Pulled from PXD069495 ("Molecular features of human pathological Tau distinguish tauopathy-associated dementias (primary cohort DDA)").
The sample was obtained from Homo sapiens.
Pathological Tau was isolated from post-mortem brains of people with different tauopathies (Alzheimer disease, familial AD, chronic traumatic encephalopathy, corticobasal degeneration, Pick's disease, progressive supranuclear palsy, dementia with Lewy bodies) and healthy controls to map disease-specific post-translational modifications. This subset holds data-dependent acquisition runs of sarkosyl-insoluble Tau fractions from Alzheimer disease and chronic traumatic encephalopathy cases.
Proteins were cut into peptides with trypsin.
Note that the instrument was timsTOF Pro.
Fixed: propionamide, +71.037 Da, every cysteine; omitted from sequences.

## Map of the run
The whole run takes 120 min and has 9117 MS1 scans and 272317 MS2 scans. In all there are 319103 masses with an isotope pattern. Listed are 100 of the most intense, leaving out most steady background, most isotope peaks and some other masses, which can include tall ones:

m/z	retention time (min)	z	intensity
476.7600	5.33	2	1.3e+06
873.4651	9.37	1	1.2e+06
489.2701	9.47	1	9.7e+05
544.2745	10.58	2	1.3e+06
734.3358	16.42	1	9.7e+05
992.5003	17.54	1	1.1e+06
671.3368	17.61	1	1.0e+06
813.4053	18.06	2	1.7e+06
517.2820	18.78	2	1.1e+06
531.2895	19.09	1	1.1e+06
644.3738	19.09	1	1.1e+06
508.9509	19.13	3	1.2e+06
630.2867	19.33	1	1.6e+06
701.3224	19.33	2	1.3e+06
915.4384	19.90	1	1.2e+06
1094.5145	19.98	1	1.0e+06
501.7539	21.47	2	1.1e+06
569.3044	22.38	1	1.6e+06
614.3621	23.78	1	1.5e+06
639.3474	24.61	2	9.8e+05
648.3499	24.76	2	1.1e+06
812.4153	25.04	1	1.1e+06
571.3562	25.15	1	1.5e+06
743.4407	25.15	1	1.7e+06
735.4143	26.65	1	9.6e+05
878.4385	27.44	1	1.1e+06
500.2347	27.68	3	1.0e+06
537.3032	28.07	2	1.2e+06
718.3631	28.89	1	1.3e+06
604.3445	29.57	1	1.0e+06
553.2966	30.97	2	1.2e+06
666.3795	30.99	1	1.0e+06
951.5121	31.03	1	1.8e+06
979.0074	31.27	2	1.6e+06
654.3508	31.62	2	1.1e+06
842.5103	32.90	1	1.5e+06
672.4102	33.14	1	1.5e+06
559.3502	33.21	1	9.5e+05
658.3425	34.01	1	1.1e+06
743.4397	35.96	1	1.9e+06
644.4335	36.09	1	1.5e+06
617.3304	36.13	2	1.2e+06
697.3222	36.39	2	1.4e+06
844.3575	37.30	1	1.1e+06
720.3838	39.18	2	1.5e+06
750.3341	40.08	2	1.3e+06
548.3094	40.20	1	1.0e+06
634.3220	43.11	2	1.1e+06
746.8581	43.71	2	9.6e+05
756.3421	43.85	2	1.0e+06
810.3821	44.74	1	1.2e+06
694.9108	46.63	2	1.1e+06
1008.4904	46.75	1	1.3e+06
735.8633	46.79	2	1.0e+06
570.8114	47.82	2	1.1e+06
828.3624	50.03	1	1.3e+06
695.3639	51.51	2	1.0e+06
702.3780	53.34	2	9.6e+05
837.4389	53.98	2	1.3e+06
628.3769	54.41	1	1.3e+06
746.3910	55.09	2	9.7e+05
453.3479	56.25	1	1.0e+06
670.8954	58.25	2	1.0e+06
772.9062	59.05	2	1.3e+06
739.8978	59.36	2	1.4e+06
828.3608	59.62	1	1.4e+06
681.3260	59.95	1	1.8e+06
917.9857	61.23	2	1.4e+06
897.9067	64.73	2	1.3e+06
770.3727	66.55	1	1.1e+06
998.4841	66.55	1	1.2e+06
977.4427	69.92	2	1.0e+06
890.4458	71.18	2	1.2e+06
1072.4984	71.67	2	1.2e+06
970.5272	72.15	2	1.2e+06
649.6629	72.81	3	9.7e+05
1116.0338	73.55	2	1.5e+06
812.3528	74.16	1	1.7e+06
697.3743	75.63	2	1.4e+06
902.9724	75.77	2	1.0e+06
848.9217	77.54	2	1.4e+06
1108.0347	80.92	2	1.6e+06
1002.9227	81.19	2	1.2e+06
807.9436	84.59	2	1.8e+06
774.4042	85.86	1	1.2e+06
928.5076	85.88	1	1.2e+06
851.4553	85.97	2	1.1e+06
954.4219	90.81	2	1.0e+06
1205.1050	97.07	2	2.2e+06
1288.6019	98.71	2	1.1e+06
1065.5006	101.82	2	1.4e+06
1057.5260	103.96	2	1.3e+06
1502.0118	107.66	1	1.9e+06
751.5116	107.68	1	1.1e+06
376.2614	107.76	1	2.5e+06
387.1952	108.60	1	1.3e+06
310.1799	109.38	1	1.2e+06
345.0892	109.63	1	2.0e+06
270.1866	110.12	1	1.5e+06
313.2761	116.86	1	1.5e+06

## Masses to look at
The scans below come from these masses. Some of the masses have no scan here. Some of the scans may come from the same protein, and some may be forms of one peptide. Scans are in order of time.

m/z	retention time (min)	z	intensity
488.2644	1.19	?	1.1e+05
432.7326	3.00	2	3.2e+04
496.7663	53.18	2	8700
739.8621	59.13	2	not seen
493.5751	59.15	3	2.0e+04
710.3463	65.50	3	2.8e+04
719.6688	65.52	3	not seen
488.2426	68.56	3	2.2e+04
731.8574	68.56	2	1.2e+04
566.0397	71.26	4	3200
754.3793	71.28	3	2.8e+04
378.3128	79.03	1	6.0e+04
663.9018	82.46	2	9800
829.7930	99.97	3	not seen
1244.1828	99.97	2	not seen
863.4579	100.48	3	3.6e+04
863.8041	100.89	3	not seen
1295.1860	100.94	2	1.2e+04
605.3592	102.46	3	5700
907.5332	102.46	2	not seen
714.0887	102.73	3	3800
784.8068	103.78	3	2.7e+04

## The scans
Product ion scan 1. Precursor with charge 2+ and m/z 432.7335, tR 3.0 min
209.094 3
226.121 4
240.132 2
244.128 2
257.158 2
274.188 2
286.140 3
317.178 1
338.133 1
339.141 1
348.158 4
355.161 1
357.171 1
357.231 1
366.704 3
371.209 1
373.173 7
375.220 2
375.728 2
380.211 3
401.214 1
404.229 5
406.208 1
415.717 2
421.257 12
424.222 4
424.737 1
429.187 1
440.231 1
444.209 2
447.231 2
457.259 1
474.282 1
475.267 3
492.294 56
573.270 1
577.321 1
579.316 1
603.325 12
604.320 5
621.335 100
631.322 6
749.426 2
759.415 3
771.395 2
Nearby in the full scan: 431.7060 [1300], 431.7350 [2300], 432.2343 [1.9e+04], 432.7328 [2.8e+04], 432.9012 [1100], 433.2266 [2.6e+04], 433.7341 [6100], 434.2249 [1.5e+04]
Candidates:
1. DKEAFVR [almost certain]
From: NADP-dependent malic enzyme, mitochondrial (ME3, Q16798)
Explained peaks: 274.188 (y2 +VR); 421.257 (y3 +F); 492.294 (y4 +A); 621.335 (y5 +E); 749.426 (y6 +K); 375.220 (y6^2); 244.128 (b2 +DK); 373.173 (b3 +E); 444.209 (b4 +A); 257.158 (y2-17); 404.229 (y3-17); 474.282 (y4-18); 475.267 (y4-17); 603.325 (y5-18); 366.704 (y6-17^2); 226.121 (b2-18); 355.161 (b3-18); 573.270 (b5-18); 424.222 (precursor-17^2); 348.158 (int. EAF)

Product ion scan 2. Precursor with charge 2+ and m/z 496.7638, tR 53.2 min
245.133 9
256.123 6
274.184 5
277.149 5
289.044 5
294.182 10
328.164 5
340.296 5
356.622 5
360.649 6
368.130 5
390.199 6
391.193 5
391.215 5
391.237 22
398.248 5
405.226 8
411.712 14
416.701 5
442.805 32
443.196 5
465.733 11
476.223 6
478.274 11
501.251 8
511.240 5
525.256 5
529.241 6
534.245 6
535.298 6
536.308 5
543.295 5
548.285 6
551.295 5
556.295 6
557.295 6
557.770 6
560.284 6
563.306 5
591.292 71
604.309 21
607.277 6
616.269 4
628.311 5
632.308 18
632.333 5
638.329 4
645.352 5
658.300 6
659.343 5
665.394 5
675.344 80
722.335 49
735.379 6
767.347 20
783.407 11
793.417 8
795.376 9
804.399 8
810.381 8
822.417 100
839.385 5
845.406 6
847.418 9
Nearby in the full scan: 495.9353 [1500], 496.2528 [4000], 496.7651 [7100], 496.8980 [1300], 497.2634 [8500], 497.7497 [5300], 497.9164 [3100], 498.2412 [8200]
Candidates:
1. GIFAS[Dehydrated]GSPFK [more likely than not]
2. GIFASGS[Dehydrated]PFK [less likely]
The fragments leave the site open.
From: NADP-dependent malic enzyme, mitochondrial (ME3, Q16798)
Explained peaks for the leading candidate: 294.182 (y2 +FK); 391.237 (y3 +P); 478.274 (y4 +S); 535.298 (y5 +G); 604.309 (y6 +S[Dehydrated]); 675.344 (y7 +A); 822.417 (y8 +F); 411.712 (y8^2); 804.399 (y8-18)

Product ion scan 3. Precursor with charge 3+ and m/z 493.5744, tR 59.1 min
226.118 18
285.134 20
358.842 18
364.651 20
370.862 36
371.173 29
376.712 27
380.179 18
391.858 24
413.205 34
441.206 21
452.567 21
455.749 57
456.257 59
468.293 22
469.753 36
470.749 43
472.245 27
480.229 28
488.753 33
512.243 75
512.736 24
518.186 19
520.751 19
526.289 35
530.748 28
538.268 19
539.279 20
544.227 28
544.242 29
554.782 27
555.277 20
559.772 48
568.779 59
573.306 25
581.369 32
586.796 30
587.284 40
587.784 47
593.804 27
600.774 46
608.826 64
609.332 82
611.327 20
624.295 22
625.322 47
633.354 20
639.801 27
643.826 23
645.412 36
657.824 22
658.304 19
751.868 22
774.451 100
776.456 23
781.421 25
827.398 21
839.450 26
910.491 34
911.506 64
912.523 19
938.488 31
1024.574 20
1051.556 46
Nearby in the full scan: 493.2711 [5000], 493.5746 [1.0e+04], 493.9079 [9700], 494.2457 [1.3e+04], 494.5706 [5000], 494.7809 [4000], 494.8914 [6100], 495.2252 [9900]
Candidates:
1. DM[Oxidation]ASFHERPIIF [almost certain]
From: NADP-dependent malic enzyme, mitochondrial (ME3, Q16798)
Explained peaks: 645.412 (y5); 774.451 (y6 +E); 911.506 (y7 +H); 456.257 (y7^2); 573.306 (y9^2 +SF); 608.826 (y10^2 +A); 600.774 (b10^2); 609.332 (y10^2 M+1)

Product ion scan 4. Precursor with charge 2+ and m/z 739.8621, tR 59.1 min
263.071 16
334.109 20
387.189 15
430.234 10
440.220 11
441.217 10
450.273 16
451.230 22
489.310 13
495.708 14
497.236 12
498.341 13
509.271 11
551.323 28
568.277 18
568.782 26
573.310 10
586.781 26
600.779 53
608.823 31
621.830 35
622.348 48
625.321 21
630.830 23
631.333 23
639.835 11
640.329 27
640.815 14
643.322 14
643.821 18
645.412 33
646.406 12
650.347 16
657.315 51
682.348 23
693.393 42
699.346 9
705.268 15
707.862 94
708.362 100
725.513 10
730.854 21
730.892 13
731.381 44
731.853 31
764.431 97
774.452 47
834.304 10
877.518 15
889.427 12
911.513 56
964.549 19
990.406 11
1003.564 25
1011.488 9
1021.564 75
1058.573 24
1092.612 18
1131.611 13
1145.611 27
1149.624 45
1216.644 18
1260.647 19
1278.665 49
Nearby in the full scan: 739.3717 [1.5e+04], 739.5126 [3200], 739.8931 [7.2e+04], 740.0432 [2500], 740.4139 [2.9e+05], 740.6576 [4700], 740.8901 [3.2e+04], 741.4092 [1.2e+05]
The same neutral mass as scan 3, in a different charge state and at about the same time. The peaks in common include that scan's b10^2, y5, y6, y7, y9^2 and y10^2.
Candidates:
1. DM[Oxidation]ASFHERPIIF [almost certain]
From: NADP-dependent malic enzyme, mitochondrial (ME3, Q16798)
Explained peaks: 489.310 (y4); 645.412 (y5 +R); 774.452 (y6 +E); 911.513 (y7 +H); 1058.573 (y8 +F); 1145.611 (y9 +S); 573.310 (y9^2); 1216.644 (y10 +A); 608.823 (y10^2); 682.348 (y11^2 +M[Oxidation]); 263.071 (b2 +DM[Oxidation]); 334.109 (b3 +A); 705.268 (b6 +SFH); 834.304 (b7 +E); 990.406 (b8 +R); 495.708 (b8^2); 600.779 (b10^2 +PI); 657.315 (b11^2 +I); 650.347 (y11-64^2); 707.862 (precursor-64^2); 730.854 (precursor-18^2); 708.362 (precursor-64^2 M+1)

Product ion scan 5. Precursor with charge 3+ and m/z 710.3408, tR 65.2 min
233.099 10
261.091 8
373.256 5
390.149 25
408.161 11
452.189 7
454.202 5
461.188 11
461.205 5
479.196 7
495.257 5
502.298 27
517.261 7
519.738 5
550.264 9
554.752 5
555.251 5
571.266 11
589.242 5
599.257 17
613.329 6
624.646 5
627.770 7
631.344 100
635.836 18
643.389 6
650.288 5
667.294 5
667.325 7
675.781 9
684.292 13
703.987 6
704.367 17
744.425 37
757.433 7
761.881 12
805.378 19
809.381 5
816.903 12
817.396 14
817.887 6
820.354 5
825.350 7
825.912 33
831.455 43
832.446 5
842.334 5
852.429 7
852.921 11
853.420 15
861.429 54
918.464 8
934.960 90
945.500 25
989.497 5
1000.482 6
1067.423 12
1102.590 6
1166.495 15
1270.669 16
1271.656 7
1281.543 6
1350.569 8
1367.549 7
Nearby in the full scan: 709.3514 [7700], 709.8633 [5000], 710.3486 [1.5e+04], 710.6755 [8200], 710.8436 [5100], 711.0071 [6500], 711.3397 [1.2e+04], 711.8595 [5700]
Candidates:
1. EMFAQDHPEVNSLEEVVR [almost certain]
From: NADP-dependent malic enzyme, mitochondrial (ME3, Q16798)
Explained peaks: 373.256 (y3 +VVR); 502.298 (y4 +E); 631.344 (y5 +E); 744.425 (y6 +L); 831.455 (y7 +S); 945.500 (y8 +N); 1270.669 (y11 +PEV); 635.836 (y11^2); 704.367 (y12^2 +H); 761.881 (y13^2 +D); 825.912 (y14^2 +Q); 861.429 (y15^2 +A); 934.960 (y16^2 +F); 1000.482 (y17^2 +M); 667.325 (y17^3); 261.091 (b2 +EM); 408.161 (b3 +F); 479.196 (b4 +A); 613.329 (y5-18); 816.903 (y14-18^2); 817.396 (y14-17^2); 852.429 (y15-18^2); 852.921 (y15-17^2); 390.149 (b3-18); 461.188 (b4-18); 589.242 (b5-18); 1067.423 (b9-18); 1166.495 (b10-18); 684.292 (b12-18^2); 233.099 (a2); 452.189 (int. AQDH); 853.420 (y15-17^2 M+1)

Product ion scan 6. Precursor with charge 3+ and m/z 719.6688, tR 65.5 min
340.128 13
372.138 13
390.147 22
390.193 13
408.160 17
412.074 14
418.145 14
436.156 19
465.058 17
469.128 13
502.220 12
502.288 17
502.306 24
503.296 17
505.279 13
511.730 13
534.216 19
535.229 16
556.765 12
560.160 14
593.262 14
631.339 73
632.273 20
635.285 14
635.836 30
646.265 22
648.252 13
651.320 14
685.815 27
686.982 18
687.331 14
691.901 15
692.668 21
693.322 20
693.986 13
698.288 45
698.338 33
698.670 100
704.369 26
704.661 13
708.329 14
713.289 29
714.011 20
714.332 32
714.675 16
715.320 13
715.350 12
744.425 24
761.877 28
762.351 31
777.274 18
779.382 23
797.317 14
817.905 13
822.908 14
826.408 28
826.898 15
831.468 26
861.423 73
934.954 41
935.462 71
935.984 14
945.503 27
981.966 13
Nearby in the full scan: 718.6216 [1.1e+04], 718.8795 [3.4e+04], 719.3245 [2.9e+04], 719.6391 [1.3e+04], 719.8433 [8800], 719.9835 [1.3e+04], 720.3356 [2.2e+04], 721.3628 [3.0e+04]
Compared with scan 5, the neutral mass is about 27.98 Da heavier. Shared peaks include that scan's y6, y7, y8, y11^2, y12^2, y13^2, y15^2 and y16^2. Moved by the same mass: scan 5's b3 to 436.156.
Candidates:
1. [Formyl]-EMFAQDHPEVNSLEEVVR [highly likely]
From: NADP-dependent malic enzyme, mitochondrial (ME3, Q16798)
Explained peaks: 502.306 (y4); 631.339 (y5 +E); 744.425 (y6 +L); 831.468 (y7 +S); 945.503 (y8 +N); 635.836 (y11^2 +PEV); 704.369 (y12^2 +H); 761.877 (y13^2 +D); 861.423 (y15^2 +AQ); 934.954 (y16^2 +F); 436.156 (b3 +[Formyl]-EMF); 418.145 (b3-18); 698.288 (b12-18^2); 408.160 (a3); 935.462 (y16^2 M+1)

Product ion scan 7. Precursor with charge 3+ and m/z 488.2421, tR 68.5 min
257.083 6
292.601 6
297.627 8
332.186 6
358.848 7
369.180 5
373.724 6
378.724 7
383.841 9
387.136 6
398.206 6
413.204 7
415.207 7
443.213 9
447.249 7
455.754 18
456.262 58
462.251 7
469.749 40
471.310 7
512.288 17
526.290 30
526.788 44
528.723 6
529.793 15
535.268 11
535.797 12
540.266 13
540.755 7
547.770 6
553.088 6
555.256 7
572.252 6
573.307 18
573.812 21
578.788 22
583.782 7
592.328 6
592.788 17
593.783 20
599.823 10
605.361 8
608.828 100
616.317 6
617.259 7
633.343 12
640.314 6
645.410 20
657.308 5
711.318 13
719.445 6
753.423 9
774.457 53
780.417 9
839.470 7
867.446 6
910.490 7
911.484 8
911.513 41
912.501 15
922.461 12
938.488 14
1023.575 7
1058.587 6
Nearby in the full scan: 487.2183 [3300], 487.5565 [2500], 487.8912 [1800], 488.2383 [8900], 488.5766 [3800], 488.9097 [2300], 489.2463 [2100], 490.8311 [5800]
Relative to scan 3, the neutral mass is about 16.00 Da lighter. Recurring here: scan 3's y5, y6, y7, y7^2, y9^2 and y10^2. Moved by the same mass, divided by the ion's charge: that scan's b10^2 to 592.788.
Candidates:
1. DMASFHERPIIF [almost certain]
From: NADP-dependent malic enzyme, mitochondrial (ME3, Q16798)
Explained peaks: 645.410 (y5); 774.457 (y6 +E); 911.513 (y7 +H); 456.262 (y7^2); 1058.587 (y8 +F); 529.793 (y8^2); 573.307 (y9^2 +S); 608.828 (y10^2 +A); 592.788 (b10^2); 378.724 (y6-18^2); 447.249 (y7-18^2); 599.823 (y10-18^2); 387.136 (b4-18); 583.782 (b10-18^2); 640.314 (b11-18^2); 573.812 (y9^2 M+1)

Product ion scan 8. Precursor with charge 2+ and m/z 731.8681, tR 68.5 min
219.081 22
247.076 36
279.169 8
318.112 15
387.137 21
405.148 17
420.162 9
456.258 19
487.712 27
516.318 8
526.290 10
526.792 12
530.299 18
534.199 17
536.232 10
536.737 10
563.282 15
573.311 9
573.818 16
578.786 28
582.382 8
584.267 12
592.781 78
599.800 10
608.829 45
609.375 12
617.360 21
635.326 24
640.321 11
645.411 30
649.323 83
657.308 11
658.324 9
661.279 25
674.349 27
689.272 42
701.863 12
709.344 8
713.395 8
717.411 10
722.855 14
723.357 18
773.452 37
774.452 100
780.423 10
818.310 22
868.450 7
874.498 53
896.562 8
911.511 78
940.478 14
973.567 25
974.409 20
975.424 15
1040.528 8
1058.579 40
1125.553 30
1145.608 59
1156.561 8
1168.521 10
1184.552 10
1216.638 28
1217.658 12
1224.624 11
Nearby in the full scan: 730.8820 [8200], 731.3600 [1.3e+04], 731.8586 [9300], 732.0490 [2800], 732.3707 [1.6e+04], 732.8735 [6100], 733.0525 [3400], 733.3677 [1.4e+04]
Same neutral mass as scan 7, at another charge and at about the same time. Recurring here: that scan's b10^2, y5, y6, y7, y7^2, y8, y9^2 and y10^2.
Candidates:
1. DMASFHERPIIF [almost certain]
From: NADP-dependent malic enzyme, mitochondrial (ME3, Q16798)
Explained peaks: 279.169 (y2 +IF); 645.411 (y5 +RPI); 774.452 (y6 +E); 911.511 (y7 +H); 456.258 (y7^2); 1058.579 (y8 +F); 1145.608 (y9 +S); 573.311 (y9^2); 1216.638 (y10 +A); 608.829 (y10^2); 674.349 (y11^2 +M); 247.076 (b2 +DM); 318.112 (b3 +A); 405.148 (b4 +S); 689.272 (b6 +FH); 818.310 (b7 +E); 974.409 (b8 +R); 487.712 (b8^2); 536.232 (b9^2 +P); 1184.552 (b10 +I); 592.781 (b10^2); 649.323 (b11^2 +I); 387.137 (b4-18); 534.199 (b5-18); 584.267 (b10-17^2); 640.321 (b11-18^2); 219.081 (a2); 661.279 (a6); 1156.561 (a10); 722.855 (precursor-18^2); 723.357 (precursor-17^2); 536.737 (b9^2 M+1)

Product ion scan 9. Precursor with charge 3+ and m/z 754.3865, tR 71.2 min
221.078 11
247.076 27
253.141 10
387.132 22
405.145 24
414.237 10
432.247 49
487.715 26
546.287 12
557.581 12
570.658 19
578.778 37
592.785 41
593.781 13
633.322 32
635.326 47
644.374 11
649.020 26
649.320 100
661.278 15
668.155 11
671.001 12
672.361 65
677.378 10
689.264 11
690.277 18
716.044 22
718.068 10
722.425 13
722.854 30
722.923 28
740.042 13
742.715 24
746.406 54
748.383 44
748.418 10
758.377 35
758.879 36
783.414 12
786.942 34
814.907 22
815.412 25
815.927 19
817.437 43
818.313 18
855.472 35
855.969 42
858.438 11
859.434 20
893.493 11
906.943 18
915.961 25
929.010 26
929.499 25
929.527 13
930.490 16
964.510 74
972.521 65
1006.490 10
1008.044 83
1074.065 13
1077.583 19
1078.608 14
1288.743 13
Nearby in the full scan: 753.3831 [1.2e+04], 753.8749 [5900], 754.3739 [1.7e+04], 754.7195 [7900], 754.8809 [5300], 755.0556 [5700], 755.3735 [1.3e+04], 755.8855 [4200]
Compared with scan 8, the neutral mass is about 798.42 Da heavier. Shared peaks include that scan's b2, b4, b6, b7, b8^2, b10^2 and b11^2. Shifted by that mass, divided by the ion's charge: that scan's y2 to 1077.583 (y10 here), y7^2 to 855.472 (y15^2 here), y9^2 to 972.521 (y17^2 here), y10^2 to 1008.044 (y18^2 here).
Candidates:
1. DMASFHERPIIFALSNPTSK [almost certain]
From: NADP-dependent malic enzyme, mitochondrial (ME3, Q16798)
Explained peaks: 432.247 (y4); 546.287 (y5 +N); 633.322 (y6 +S); 746.406 (y7 +L); 817.437 (y8 +A); 964.510 (y9 +F); 1077.583 (y10 +I); 644.374 (y12^2 +PI); 722.425 (y13^2 +R); 786.942 (y14^2 +E); 855.472 (y15^2 +H); 929.010 (y16^2 +F); 972.521 (y17^2 +S); 1008.044 (y18^2 +A); 672.361 (y18^3); 716.044 (y19^3 +M); 247.076 (b2 +DM); 405.145 (b4 +AS); 689.264 (b6 +FH); 818.313 (b7 +E); 487.715 (b8^2 +R); 592.785 (b10^2 +PI); 649.320 (b11^2 +I); 722.854 (b12^2 +F); 758.377 (b13^2 +A); 814.907 (b14^2 +L); 858.438 (b15^2 +S); 414.237 (y4-18); 387.132 (b4-18); 906.943 (b16-17^2); 661.278 (a6); 748.383 (precursor-18^3); 758.879 (b13^2 M+1); 815.412 (b14^2 M+1); 855.969 (y15^2 M+1)

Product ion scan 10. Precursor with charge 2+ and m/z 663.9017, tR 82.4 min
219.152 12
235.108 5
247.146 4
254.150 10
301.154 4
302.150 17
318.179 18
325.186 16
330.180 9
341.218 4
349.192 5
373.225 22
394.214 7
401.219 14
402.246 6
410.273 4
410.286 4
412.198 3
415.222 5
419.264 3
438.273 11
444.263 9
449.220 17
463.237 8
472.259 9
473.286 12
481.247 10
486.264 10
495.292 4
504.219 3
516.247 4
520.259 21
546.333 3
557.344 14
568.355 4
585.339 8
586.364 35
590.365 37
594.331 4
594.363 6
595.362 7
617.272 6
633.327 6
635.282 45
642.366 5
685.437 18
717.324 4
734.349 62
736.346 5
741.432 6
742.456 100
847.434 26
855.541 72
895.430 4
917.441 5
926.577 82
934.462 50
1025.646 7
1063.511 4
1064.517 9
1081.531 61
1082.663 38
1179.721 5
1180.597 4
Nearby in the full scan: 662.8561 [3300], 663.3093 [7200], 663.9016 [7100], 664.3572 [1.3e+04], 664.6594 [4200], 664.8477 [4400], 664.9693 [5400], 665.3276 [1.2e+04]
Candidates:
1. FPGVALGVIAGGIR [almost certain]
From: NADP-dependent malic enzyme, mitochondrial (ME3, Q16798)
Explained peaks: 402.246 (y4); 473.286 (y5 +A); 586.364 (y6 +I); 685.437 (y7 +V); 742.456 (y8 +G); 855.541 (y9 +L); 926.577 (y10 +A); 1025.646 (y11 +V); 1082.663 (y12 +G); 1179.721 (y13 +P); 590.365 (y13^2); 302.150 (b3 +FPG); 401.219 (b4 +V); 472.259 (b5 +A); 585.339 (b6 +L); 642.366 (b7 +G); 741.432 (b8 +V); 373.225 (a4); 444.263 (a5); 557.344 (a6); 254.150 (int. PGV); 325.186 (int. PGVA); 341.218 (int. GVAL); 438.273 (int. PGVAL); 495.292 (int. PGVALG)

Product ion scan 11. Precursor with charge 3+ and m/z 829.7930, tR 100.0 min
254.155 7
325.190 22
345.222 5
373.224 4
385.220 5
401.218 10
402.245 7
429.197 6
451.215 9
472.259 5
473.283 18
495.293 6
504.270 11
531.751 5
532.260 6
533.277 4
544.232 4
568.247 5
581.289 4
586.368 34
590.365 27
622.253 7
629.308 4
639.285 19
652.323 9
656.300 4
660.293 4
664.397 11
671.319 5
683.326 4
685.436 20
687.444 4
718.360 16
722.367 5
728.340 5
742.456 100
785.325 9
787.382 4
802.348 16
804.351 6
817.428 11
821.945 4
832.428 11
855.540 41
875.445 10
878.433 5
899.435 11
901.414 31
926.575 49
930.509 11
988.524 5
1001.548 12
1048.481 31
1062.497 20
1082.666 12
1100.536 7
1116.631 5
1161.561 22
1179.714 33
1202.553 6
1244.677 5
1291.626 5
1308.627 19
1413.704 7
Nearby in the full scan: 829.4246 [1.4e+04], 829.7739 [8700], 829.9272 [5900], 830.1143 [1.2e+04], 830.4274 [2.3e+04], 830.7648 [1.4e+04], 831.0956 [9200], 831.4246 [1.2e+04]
Relative to scan 10, this peptide measures about 1160.57 Da heavier. The peaks in common include that scan's y6, y7, y8, y9, y10, y12, y13 and y13^2.
Candidates:
1. FIPGQGNNAYVFPGVALGVIAGGIR [almost certain]
From: NADP-dependent malic enzyme, mitochondrial (ME3, Q16798)
Explained peaks: 345.222 (y3 +GIR); 402.245 (y4 +G); 473.283 (y5 +A); 586.368 (y6 +I); 685.436 (y7 +V); 742.456 (y8 +G); 855.540 (y9 +L); 926.575 (y10 +A); 1082.666 (y12 +GV); 1179.714 (y13 +P); 590.365 (y13^2); 899.435 (b9); 1062.497 (b10 +Y); 1161.561 (b11 +V); 1308.627 (b12 +F); 385.220 (y4-17); 1291.626 (b12-17); 401.218 (int. VFPG); 495.293 (int. PGVALG); 568.247 (int. PGQGNN)

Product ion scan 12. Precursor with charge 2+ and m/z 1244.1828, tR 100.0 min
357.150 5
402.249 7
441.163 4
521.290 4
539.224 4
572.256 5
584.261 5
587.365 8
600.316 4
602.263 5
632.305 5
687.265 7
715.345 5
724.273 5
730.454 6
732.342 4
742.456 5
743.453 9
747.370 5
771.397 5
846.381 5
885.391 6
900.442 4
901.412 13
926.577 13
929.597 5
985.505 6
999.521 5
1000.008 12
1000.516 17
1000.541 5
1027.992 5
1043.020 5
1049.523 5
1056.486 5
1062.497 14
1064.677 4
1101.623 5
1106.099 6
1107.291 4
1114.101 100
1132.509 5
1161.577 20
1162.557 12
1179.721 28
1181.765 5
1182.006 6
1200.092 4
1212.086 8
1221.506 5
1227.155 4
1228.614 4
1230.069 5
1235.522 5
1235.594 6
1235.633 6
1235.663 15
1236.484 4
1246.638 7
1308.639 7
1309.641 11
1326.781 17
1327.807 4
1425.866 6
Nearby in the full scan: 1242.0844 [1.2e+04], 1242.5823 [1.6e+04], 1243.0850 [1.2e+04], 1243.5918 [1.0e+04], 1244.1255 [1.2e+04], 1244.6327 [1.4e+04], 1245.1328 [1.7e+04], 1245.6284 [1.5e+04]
Same neutral mass as scan 11, in a different charge state and at about the same time. The peaks in common include that scan's b10, b11, b12, y4, y8, y10 and y13.
Candidates:
1. FIPGQGNNAYVFPGVALGVIAGGIR [highly likely]
From: NADP-dependent malic enzyme, mitochondrial (ME3, Q16798)
Explained peaks: 402.249 (y4); 742.456 (y8); 926.577 (y10 +AL); 1179.721 (y13 +PGV); 1326.781 (y14 +F); 1425.866 (y15 +V); 1114.101 (y23^2); 600.316 (b6); 1062.497 (b10); 1161.577 (b11 +V); 1308.639 (b12 +F); 1235.663 (precursor-17^2); 357.150 (int. GQGN); 1309.641 (b12 M+1)

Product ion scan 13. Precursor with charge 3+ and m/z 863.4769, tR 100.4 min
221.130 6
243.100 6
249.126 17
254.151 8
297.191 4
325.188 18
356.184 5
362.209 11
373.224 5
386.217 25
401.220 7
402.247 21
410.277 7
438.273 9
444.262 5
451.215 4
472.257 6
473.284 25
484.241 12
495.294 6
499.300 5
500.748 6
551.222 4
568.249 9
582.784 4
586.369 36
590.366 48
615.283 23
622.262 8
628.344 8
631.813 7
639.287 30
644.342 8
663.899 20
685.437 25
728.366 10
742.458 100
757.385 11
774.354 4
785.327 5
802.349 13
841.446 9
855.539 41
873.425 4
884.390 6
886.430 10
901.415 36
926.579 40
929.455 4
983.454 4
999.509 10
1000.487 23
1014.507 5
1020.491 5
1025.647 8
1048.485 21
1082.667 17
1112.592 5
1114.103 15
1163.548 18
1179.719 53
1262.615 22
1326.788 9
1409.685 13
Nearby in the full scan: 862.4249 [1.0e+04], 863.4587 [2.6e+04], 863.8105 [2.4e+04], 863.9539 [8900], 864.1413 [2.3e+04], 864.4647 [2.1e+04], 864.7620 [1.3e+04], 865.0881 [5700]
Relative to scan 11, this peptide measures about 101.05 Da heavier. Shared peaks include scan 11's y6, y7, y8, y9, y10, y12, y13 and y13^2. Shifted by that mass: that scan's b9 to 1000.487 (b10 here), b10 to 1163.548 (b11 here), b11 to 1262.615 (b12 here), b12 to 1409.685 (b13 here).
Candidates:
1. TFIPGQGNNAYVFPGVALGVIAGGIR [almost certain]
From: NADP-dependent malic enzyme, mitochondrial (ME3, Q16798)
Explained peaks: 402.247 (y4); 473.284 (y5 +A); 586.369 (y6 +I); 685.437 (y7 +V); 742.458 (y8 +G); 855.539 (y9 +L); 926.579 (y10 +A); 1025.647 (y11 +V); 1082.667 (y12 +G); 1179.719 (y13 +P); 590.366 (y13^2); 1326.788 (y14 +F); 663.899 (y14^2); 1114.103 (y23^2); 249.126 (b2 +TF); 362.209 (b3 +I); 644.342 (b6 +PGQ); 929.455 (b9 +GNN); 1000.487 (b10 +A); 1163.548 (b11 +Y); 1262.615 (b12 +V); 1409.685 (b13 +F); 983.454 (b10-17); 221.130 (a2); 254.151 (int. PGV); 325.188 (int. PGVA); 401.220 (int. VFPG); 438.273 (int. PGVAL); 495.294 (int. PGVALG); 568.249 (int. PGQGNN)

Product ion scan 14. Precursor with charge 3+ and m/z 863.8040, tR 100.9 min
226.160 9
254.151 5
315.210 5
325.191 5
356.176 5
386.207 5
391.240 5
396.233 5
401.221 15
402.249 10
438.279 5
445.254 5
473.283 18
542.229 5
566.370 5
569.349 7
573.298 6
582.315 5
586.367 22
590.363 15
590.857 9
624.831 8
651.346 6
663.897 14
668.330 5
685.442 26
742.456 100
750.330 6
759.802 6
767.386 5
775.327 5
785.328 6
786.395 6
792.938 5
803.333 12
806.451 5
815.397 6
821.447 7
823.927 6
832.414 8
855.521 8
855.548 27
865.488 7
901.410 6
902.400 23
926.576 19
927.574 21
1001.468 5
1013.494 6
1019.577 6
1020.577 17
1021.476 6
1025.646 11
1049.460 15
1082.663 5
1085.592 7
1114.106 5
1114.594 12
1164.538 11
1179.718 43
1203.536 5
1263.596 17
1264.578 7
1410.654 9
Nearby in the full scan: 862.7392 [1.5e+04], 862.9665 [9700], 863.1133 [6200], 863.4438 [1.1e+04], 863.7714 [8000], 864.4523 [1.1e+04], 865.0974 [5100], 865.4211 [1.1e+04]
Compared with scan 13, the neutral mass is about 0.98 Da heavier. The peaks in common include scan 13's y8, y9, y10, y11, y12, y13, y13^2 and y14^2. Shifted by that mass, divided by the ion's charge: scan 13's b10 to 1001.468, b11 to 1164.538, b12 to 1263.596, b13 to 1410.654, y23^2 to 1114.594.
Candidates:
1. TFIPGQGNN[Deamidated]AYVFPGVALGVIAGGIR [more likely than not]
2. TFIPGQGN[Deamidated]NAYVFPGVALGVIAGGIR [less likely]
3. TFIPGQ[Deamidated]GNNAYVFPGVALGVIAGGIR [less likely]
The fragments leave the site open.
From: NADP-dependent malic enzyme, mitochondrial (ME3, Q16798)
Explained peaks for the leading candidate: 402.249 (y4); 473.283 (y5 +A); 586.367 (y6 +I); 685.442 (y7 +V); 742.456 (y8 +G); 855.548 (y9 +L); 926.576 (y10 +A); 1025.646 (y11 +V); 1082.663 (y12 +G); 1179.718 (y13 +P); 590.363 (y13^2); 663.897 (y14^2 +F); 1114.594 (y23^2); 815.397 (b8); 1001.468 (b10 +N[Deamidated]A); 1164.538 (b11 +Y); 1263.596 (b12 +V); 1410.654 (b13 +F); 254.151 (int. PGV); 401.221 (int. VFPG); 927.574 (y10 M+1)

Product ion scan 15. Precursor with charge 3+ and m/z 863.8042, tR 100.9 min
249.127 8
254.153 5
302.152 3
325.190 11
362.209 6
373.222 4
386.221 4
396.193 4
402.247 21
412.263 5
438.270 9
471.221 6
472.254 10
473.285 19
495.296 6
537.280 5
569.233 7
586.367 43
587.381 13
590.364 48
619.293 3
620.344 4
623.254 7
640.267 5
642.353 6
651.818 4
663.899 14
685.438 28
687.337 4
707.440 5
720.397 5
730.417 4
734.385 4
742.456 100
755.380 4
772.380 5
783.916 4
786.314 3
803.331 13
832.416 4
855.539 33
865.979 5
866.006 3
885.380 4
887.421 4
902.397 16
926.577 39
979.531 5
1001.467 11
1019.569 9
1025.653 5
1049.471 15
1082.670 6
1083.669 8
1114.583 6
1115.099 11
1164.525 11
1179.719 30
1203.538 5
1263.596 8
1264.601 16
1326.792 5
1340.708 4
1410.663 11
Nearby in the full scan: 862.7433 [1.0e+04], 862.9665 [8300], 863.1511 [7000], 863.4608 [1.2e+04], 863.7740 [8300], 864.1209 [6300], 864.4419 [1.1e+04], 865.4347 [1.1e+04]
Candidates:
1. TFIPGQGN[Deamidated]NAYVFPGVALGVIAGGIR [about even]
2. TFIPGQGNN[Deamidated]AYVFPGVALGVIAGGIR [about even]
3. TFIPGQ[Deamidated]GNNAYVFPGVALGVIAGGIR [less likely]
The fragments leave the site open.
From: NADP-dependent malic enzyme, mitochondrial (ME3, Q16798)
Explained peaks for the leading candidate: 402.247 (y4); 473.285 (y5 +A); 586.367 (y6 +I); 685.438 (y7 +V); 742.456 (y8 +G); 855.539 (y9 +L); 926.577 (y10 +A); 1025.653 (y11 +V); 1082.670 (y12 +G); 1179.719 (y13 +P); 590.364 (y13^2); 1326.792 (y14 +F); 663.899 (y14^2); 1114.583 (y23^2); 249.127 (b2 +TF); 362.209 (b3 +I); 1001.467 (b10); 1164.525 (b11 +Y); 1263.596 (b12 +V); 1410.663 (b13 +F); 302.152 (int. FPG); 438.270 (int. PGVAL); 495.296 (int. PGVALG); 569.233 (int. PGQGN[Deamidated]N)

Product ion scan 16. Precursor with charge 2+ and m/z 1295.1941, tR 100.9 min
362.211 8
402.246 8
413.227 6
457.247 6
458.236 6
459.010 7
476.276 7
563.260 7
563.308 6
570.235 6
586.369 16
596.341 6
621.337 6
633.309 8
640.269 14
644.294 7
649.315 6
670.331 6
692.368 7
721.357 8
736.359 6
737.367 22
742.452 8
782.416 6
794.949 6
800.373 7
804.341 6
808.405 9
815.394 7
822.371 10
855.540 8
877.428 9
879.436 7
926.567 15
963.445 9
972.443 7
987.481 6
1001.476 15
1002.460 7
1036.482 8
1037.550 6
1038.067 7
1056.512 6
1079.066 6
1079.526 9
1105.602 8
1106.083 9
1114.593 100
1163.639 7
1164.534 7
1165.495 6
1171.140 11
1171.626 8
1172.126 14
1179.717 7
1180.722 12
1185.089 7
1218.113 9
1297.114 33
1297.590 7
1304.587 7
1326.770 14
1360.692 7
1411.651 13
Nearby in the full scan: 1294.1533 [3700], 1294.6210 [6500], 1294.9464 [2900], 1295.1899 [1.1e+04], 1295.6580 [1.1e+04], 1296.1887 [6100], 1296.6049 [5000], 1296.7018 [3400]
Against scan 13, the neutral mass is about 0.96 Da heavier. Shared peaks include scan 13's b3, y4, y6, y8, y9, y10, y13 and y14. Moved by the same mass, divided by the ion's charge: scan 13's b11 to 1164.534, y23^2 to 1114.593.
Candidates:
1. TFIPGQGNN[Deamidated]AYVFPGVALGVIAGGIR [about even]
2. TFIPGQGN[Deamidated]NAYVFPGVALGVIAGGIR [less likely]
3. TFIPGQ[Deamidated]GNNAYVFPGVALGVIAGGIR [less likely]
The fragments leave the site open.
From: NADP-dependent malic enzyme, mitochondrial (ME3, Q16798)
Explained peaks for the leading candidate: 402.246 (y4); 586.369 (y6 +IA); 742.452 (y8 +GV); 855.540 (y9 +L); 926.567 (y10 +A); 1179.717 (y13 +PGV); 1326.770 (y14 +F); 794.949 (y16^2 +YV); 1037.550 (y21^2); 1114.593 (y23^2 +PG); 1171.140 (y24^2 +I); 362.211 (b3 +TFI); 815.394 (b8); 1001.476 (b10 +N[Deamidated]A); 1164.534 (b11 +Y); 1106.083 (y23-17^2)

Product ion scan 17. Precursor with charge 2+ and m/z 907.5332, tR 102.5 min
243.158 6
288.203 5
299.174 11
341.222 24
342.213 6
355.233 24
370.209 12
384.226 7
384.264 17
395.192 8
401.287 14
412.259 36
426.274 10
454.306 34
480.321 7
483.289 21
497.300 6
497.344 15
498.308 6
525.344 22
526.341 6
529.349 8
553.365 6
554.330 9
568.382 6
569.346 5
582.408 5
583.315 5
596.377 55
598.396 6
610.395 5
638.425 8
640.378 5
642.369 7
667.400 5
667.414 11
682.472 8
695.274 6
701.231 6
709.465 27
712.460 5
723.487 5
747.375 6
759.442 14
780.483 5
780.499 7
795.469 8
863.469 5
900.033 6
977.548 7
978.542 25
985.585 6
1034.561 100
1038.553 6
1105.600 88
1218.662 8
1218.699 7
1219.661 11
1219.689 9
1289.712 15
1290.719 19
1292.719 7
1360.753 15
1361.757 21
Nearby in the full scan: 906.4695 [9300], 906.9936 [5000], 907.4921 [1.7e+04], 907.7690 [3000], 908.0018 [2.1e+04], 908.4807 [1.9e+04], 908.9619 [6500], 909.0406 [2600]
Candidates:
1. AIIGVAAIAGAFTEQILR [almost certain]
From: NADP-dependent malic enzyme, mitochondrial (ME3, Q16798)
Explained peaks: 288.203 (y2 +LR); 401.287 (y3 +I); 529.349 (y4 +Q); 759.442 (y6 +TE); 977.548 (y8 +AF); 1034.561 (y9 +G); 1105.600 (y10 +A); 1218.699 (y11 +I); 1289.712 (y12 +A); 1360.753 (y13 +A); 355.233 (b4); 454.306 (b5 +V); 525.344 (b6 +A); 596.377 (b7 +A); 709.465 (b8 +I); 780.499 (b9 +A); 384.264 (y3-17); 640.378 (y5-18); 497.344 (a6); 568.382 (a7); 299.174 (int. GVAA); 1290.719 (y12 M+1); 1361.757 (y13 M+1)

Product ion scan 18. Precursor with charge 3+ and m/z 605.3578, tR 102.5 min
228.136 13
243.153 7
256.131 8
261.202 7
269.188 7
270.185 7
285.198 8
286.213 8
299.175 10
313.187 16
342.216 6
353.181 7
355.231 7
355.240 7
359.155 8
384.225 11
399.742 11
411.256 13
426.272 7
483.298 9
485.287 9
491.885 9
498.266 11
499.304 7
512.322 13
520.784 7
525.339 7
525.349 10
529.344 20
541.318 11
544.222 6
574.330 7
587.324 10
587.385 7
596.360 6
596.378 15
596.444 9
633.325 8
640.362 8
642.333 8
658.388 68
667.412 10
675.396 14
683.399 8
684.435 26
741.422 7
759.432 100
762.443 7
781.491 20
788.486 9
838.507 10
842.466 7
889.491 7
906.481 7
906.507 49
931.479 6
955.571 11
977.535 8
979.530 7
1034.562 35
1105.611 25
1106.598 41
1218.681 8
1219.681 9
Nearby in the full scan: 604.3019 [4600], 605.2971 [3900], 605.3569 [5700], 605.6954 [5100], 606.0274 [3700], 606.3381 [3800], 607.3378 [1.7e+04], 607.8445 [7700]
The same neutral mass as scan 17, at another charge and at about the same time. Recurring here: scan 17's b6, b7, y4, y6, y8, y9, y10 and y11.
Candidates:
1. AIIGVAAIAGAFTEQILR [almost certain]
From: NADP-dependent malic enzyme, mitochondrial (ME3, Q16798)
Explained peaks: 529.344 (y4); 658.388 (y5 +E); 759.432 (y6 +T); 906.507 (y7 +F); 977.535 (y8 +A); 1034.562 (y9 +G); 1105.611 (y10 +A); 1218.681 (y11 +I); 355.231 (b4); 525.339 (b6 +VA); 596.378 (b7 +A); 512.322 (y4-17); 741.422 (y6-18); 889.491 (y7-17); 228.136 (int. GVA); 313.187 (int. AIAG); 359.155 (int. TEQ); 1219.681 (y11 M+1)

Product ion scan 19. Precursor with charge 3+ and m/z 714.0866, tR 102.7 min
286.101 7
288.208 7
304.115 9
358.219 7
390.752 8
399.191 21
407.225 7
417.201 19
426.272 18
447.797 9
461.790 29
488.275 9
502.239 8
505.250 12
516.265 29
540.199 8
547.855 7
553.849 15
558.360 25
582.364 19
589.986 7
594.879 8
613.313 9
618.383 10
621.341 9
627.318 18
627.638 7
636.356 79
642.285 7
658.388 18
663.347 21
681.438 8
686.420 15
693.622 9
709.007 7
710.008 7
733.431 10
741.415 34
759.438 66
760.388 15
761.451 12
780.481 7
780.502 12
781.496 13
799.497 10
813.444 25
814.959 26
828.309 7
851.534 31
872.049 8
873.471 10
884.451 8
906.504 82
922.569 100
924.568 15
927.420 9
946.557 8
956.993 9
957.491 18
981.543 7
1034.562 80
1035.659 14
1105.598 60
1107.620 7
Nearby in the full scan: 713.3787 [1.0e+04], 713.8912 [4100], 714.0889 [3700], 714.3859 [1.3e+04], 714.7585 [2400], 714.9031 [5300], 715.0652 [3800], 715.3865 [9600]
Compared with scan 17, this peptide measures about 326.19 Da heavier. The peaks in common include scan 17's y2, y6, y9 and y10. Shifted by that mass: scan 17's b5 to 780.502 (b8 here), b6 to 851.534 (b9 here), b7 to 922.569 (b10 here), b8 to 1035.659 (b11 here).
Candidates:
1. KPTAIIGVAAIAGAFTEQILR [almost certain]
From: NADP-dependent malic enzyme, mitochondrial (ME3, Q16798)
Explained peaks: 288.208 (y2 +LR); 658.388 (y5 +EQI); 759.438 (y6 +T); 906.504 (y7 +F); 1034.562 (y9 +GA); 1105.598 (y10 +A); 681.438 (b7); 780.502 (b8 +V); 390.752 (b8^2); 851.534 (b9 +A); 426.272 (b9^2); 922.569 (b10 +A); 461.790 (b10^2); 1035.659 (b11 +I); 553.849 (b12^2 +A); 582.364 (b13^2 +G); 741.415 (y6-18); 636.356 (y12-18^2); 733.431 (b16-17^2)

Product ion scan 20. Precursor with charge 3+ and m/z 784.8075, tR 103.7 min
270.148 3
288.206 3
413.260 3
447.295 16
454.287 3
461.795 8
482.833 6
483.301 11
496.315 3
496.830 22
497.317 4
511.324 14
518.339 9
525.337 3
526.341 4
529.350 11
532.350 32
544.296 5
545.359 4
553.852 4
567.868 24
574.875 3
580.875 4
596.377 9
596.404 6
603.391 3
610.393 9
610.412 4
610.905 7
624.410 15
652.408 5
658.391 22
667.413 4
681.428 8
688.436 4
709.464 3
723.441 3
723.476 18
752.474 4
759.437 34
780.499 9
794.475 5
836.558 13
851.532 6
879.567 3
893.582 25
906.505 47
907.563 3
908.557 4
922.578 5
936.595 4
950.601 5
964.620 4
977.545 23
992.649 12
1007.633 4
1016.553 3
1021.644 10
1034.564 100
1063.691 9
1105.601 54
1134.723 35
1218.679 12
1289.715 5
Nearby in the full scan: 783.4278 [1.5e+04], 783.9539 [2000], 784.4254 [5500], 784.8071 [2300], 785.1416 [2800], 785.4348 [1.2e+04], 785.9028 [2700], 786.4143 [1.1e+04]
Against scan 19, this peptide measures about 212.16 Da heavier. Shared peaks include that scan's y2, y5, y6, y7, y9 and y10. Shifted by that mass, divided by the ion's charge: that scan's b7 to 893.582 (b9 here), b8 to 992.649 (b10 here), b8^2 to 496.830 (b10^2 here), b9 to 1063.691 (b11 here), b9^2 to 532.350 (b11^2 here).
Candidates:
1. LVKPTAIIGVAAIAGAFTEQILR [almost certain]
From: NADP-dependent malic enzyme, mitochondrial (ME3, Q16798)
Explained peaks: 288.206 (y2 +LR); 529.350 (y4 +QI); 658.391 (y5 +E); 759.437 (y6 +T); 906.505 (y7 +F); 977.545 (y8 +A); 1034.564 (y9 +G); 1105.601 (y10 +A); 1218.679 (y11 +I); 1289.715 (y12 +A); 610.393 (b6); 723.476 (b7 +I); 836.558 (b8 +I); 893.582 (b9 +G); 447.295 (b9^2); 992.649 (b10 +V); 496.830 (b10^2); 1063.691 (b11 +A); 532.350 (b11^2); 1134.723 (b12 +A); 567.868 (b12^2); 624.410 (b13^2 +I); 688.436 (b15^2 +AG); 1016.553 (y9-18); 544.296 (y10-18^2); 270.148 (int. PTA); 496.315 (int. PTAII)

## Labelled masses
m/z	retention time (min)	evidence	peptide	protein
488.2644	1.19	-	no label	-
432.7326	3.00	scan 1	DKEAFVR	ME3
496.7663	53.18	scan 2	GIFAS[Dehydrated]GSPFK (site uncertain)	ME3
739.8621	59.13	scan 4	DM[Oxidation]ASFHERPIIF	ME3
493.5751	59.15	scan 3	DM[Oxidation]ASFHERPIIF	ME3
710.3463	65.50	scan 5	EMFAQDHPEVNSLEEVVR	ME3
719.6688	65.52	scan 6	[Formyl]-EMFAQDHPEVNSLEEVVR	ME3
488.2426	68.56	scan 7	DMASFHERPIIF	ME3
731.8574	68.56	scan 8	DMASFHERPIIF	ME3
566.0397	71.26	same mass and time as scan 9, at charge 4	DMASFHERPIIFALSNPTSK	ME3
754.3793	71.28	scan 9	DMASFHERPIIFALSNPTSK	ME3
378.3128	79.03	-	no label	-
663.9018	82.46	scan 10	FPGVALGVIAGGIR	ME3
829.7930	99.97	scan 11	FIPGQGNNAYVFPGVALGVIAGGIR	ME3
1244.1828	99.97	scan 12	FIPGQGNNAYVFPGVALGVIAGGIR	ME3
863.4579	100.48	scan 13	TFIPGQGNNAYVFPGVALGVIAGGIR	ME3
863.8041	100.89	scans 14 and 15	TFIPGQGNN[Deamidated]AYVFPGVALGVIAGGIR (site uncertain)	ME3
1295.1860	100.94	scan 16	TFIPGQGNN[Deamidated]AYVFPGVALGVIAGGIR (site uncertain)	ME3
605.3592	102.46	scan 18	AIIGVAAIAGAFTEQILR	ME3
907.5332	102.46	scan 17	AIIGVAAIAGAFTEQILR	ME3
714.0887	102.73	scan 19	KPTAIIGVAAIAGAFTEQILR	ME3
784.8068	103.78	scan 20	LVKPTAIIGVAAIAGAFTEQILR	ME3

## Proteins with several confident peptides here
- Scans 1, 2, 3, 4, 5, 6, 7, 8, 9, 10, 11, 12, 13, 14, 15, 16, 17, 18, 19 and 20: 11 peptides of NADP-dependent malic enzyme, mitochondrial (ME3, Q16798). These scans cover residues 387-447, 463-472, 481-506 and 570-576 of its 604 residues.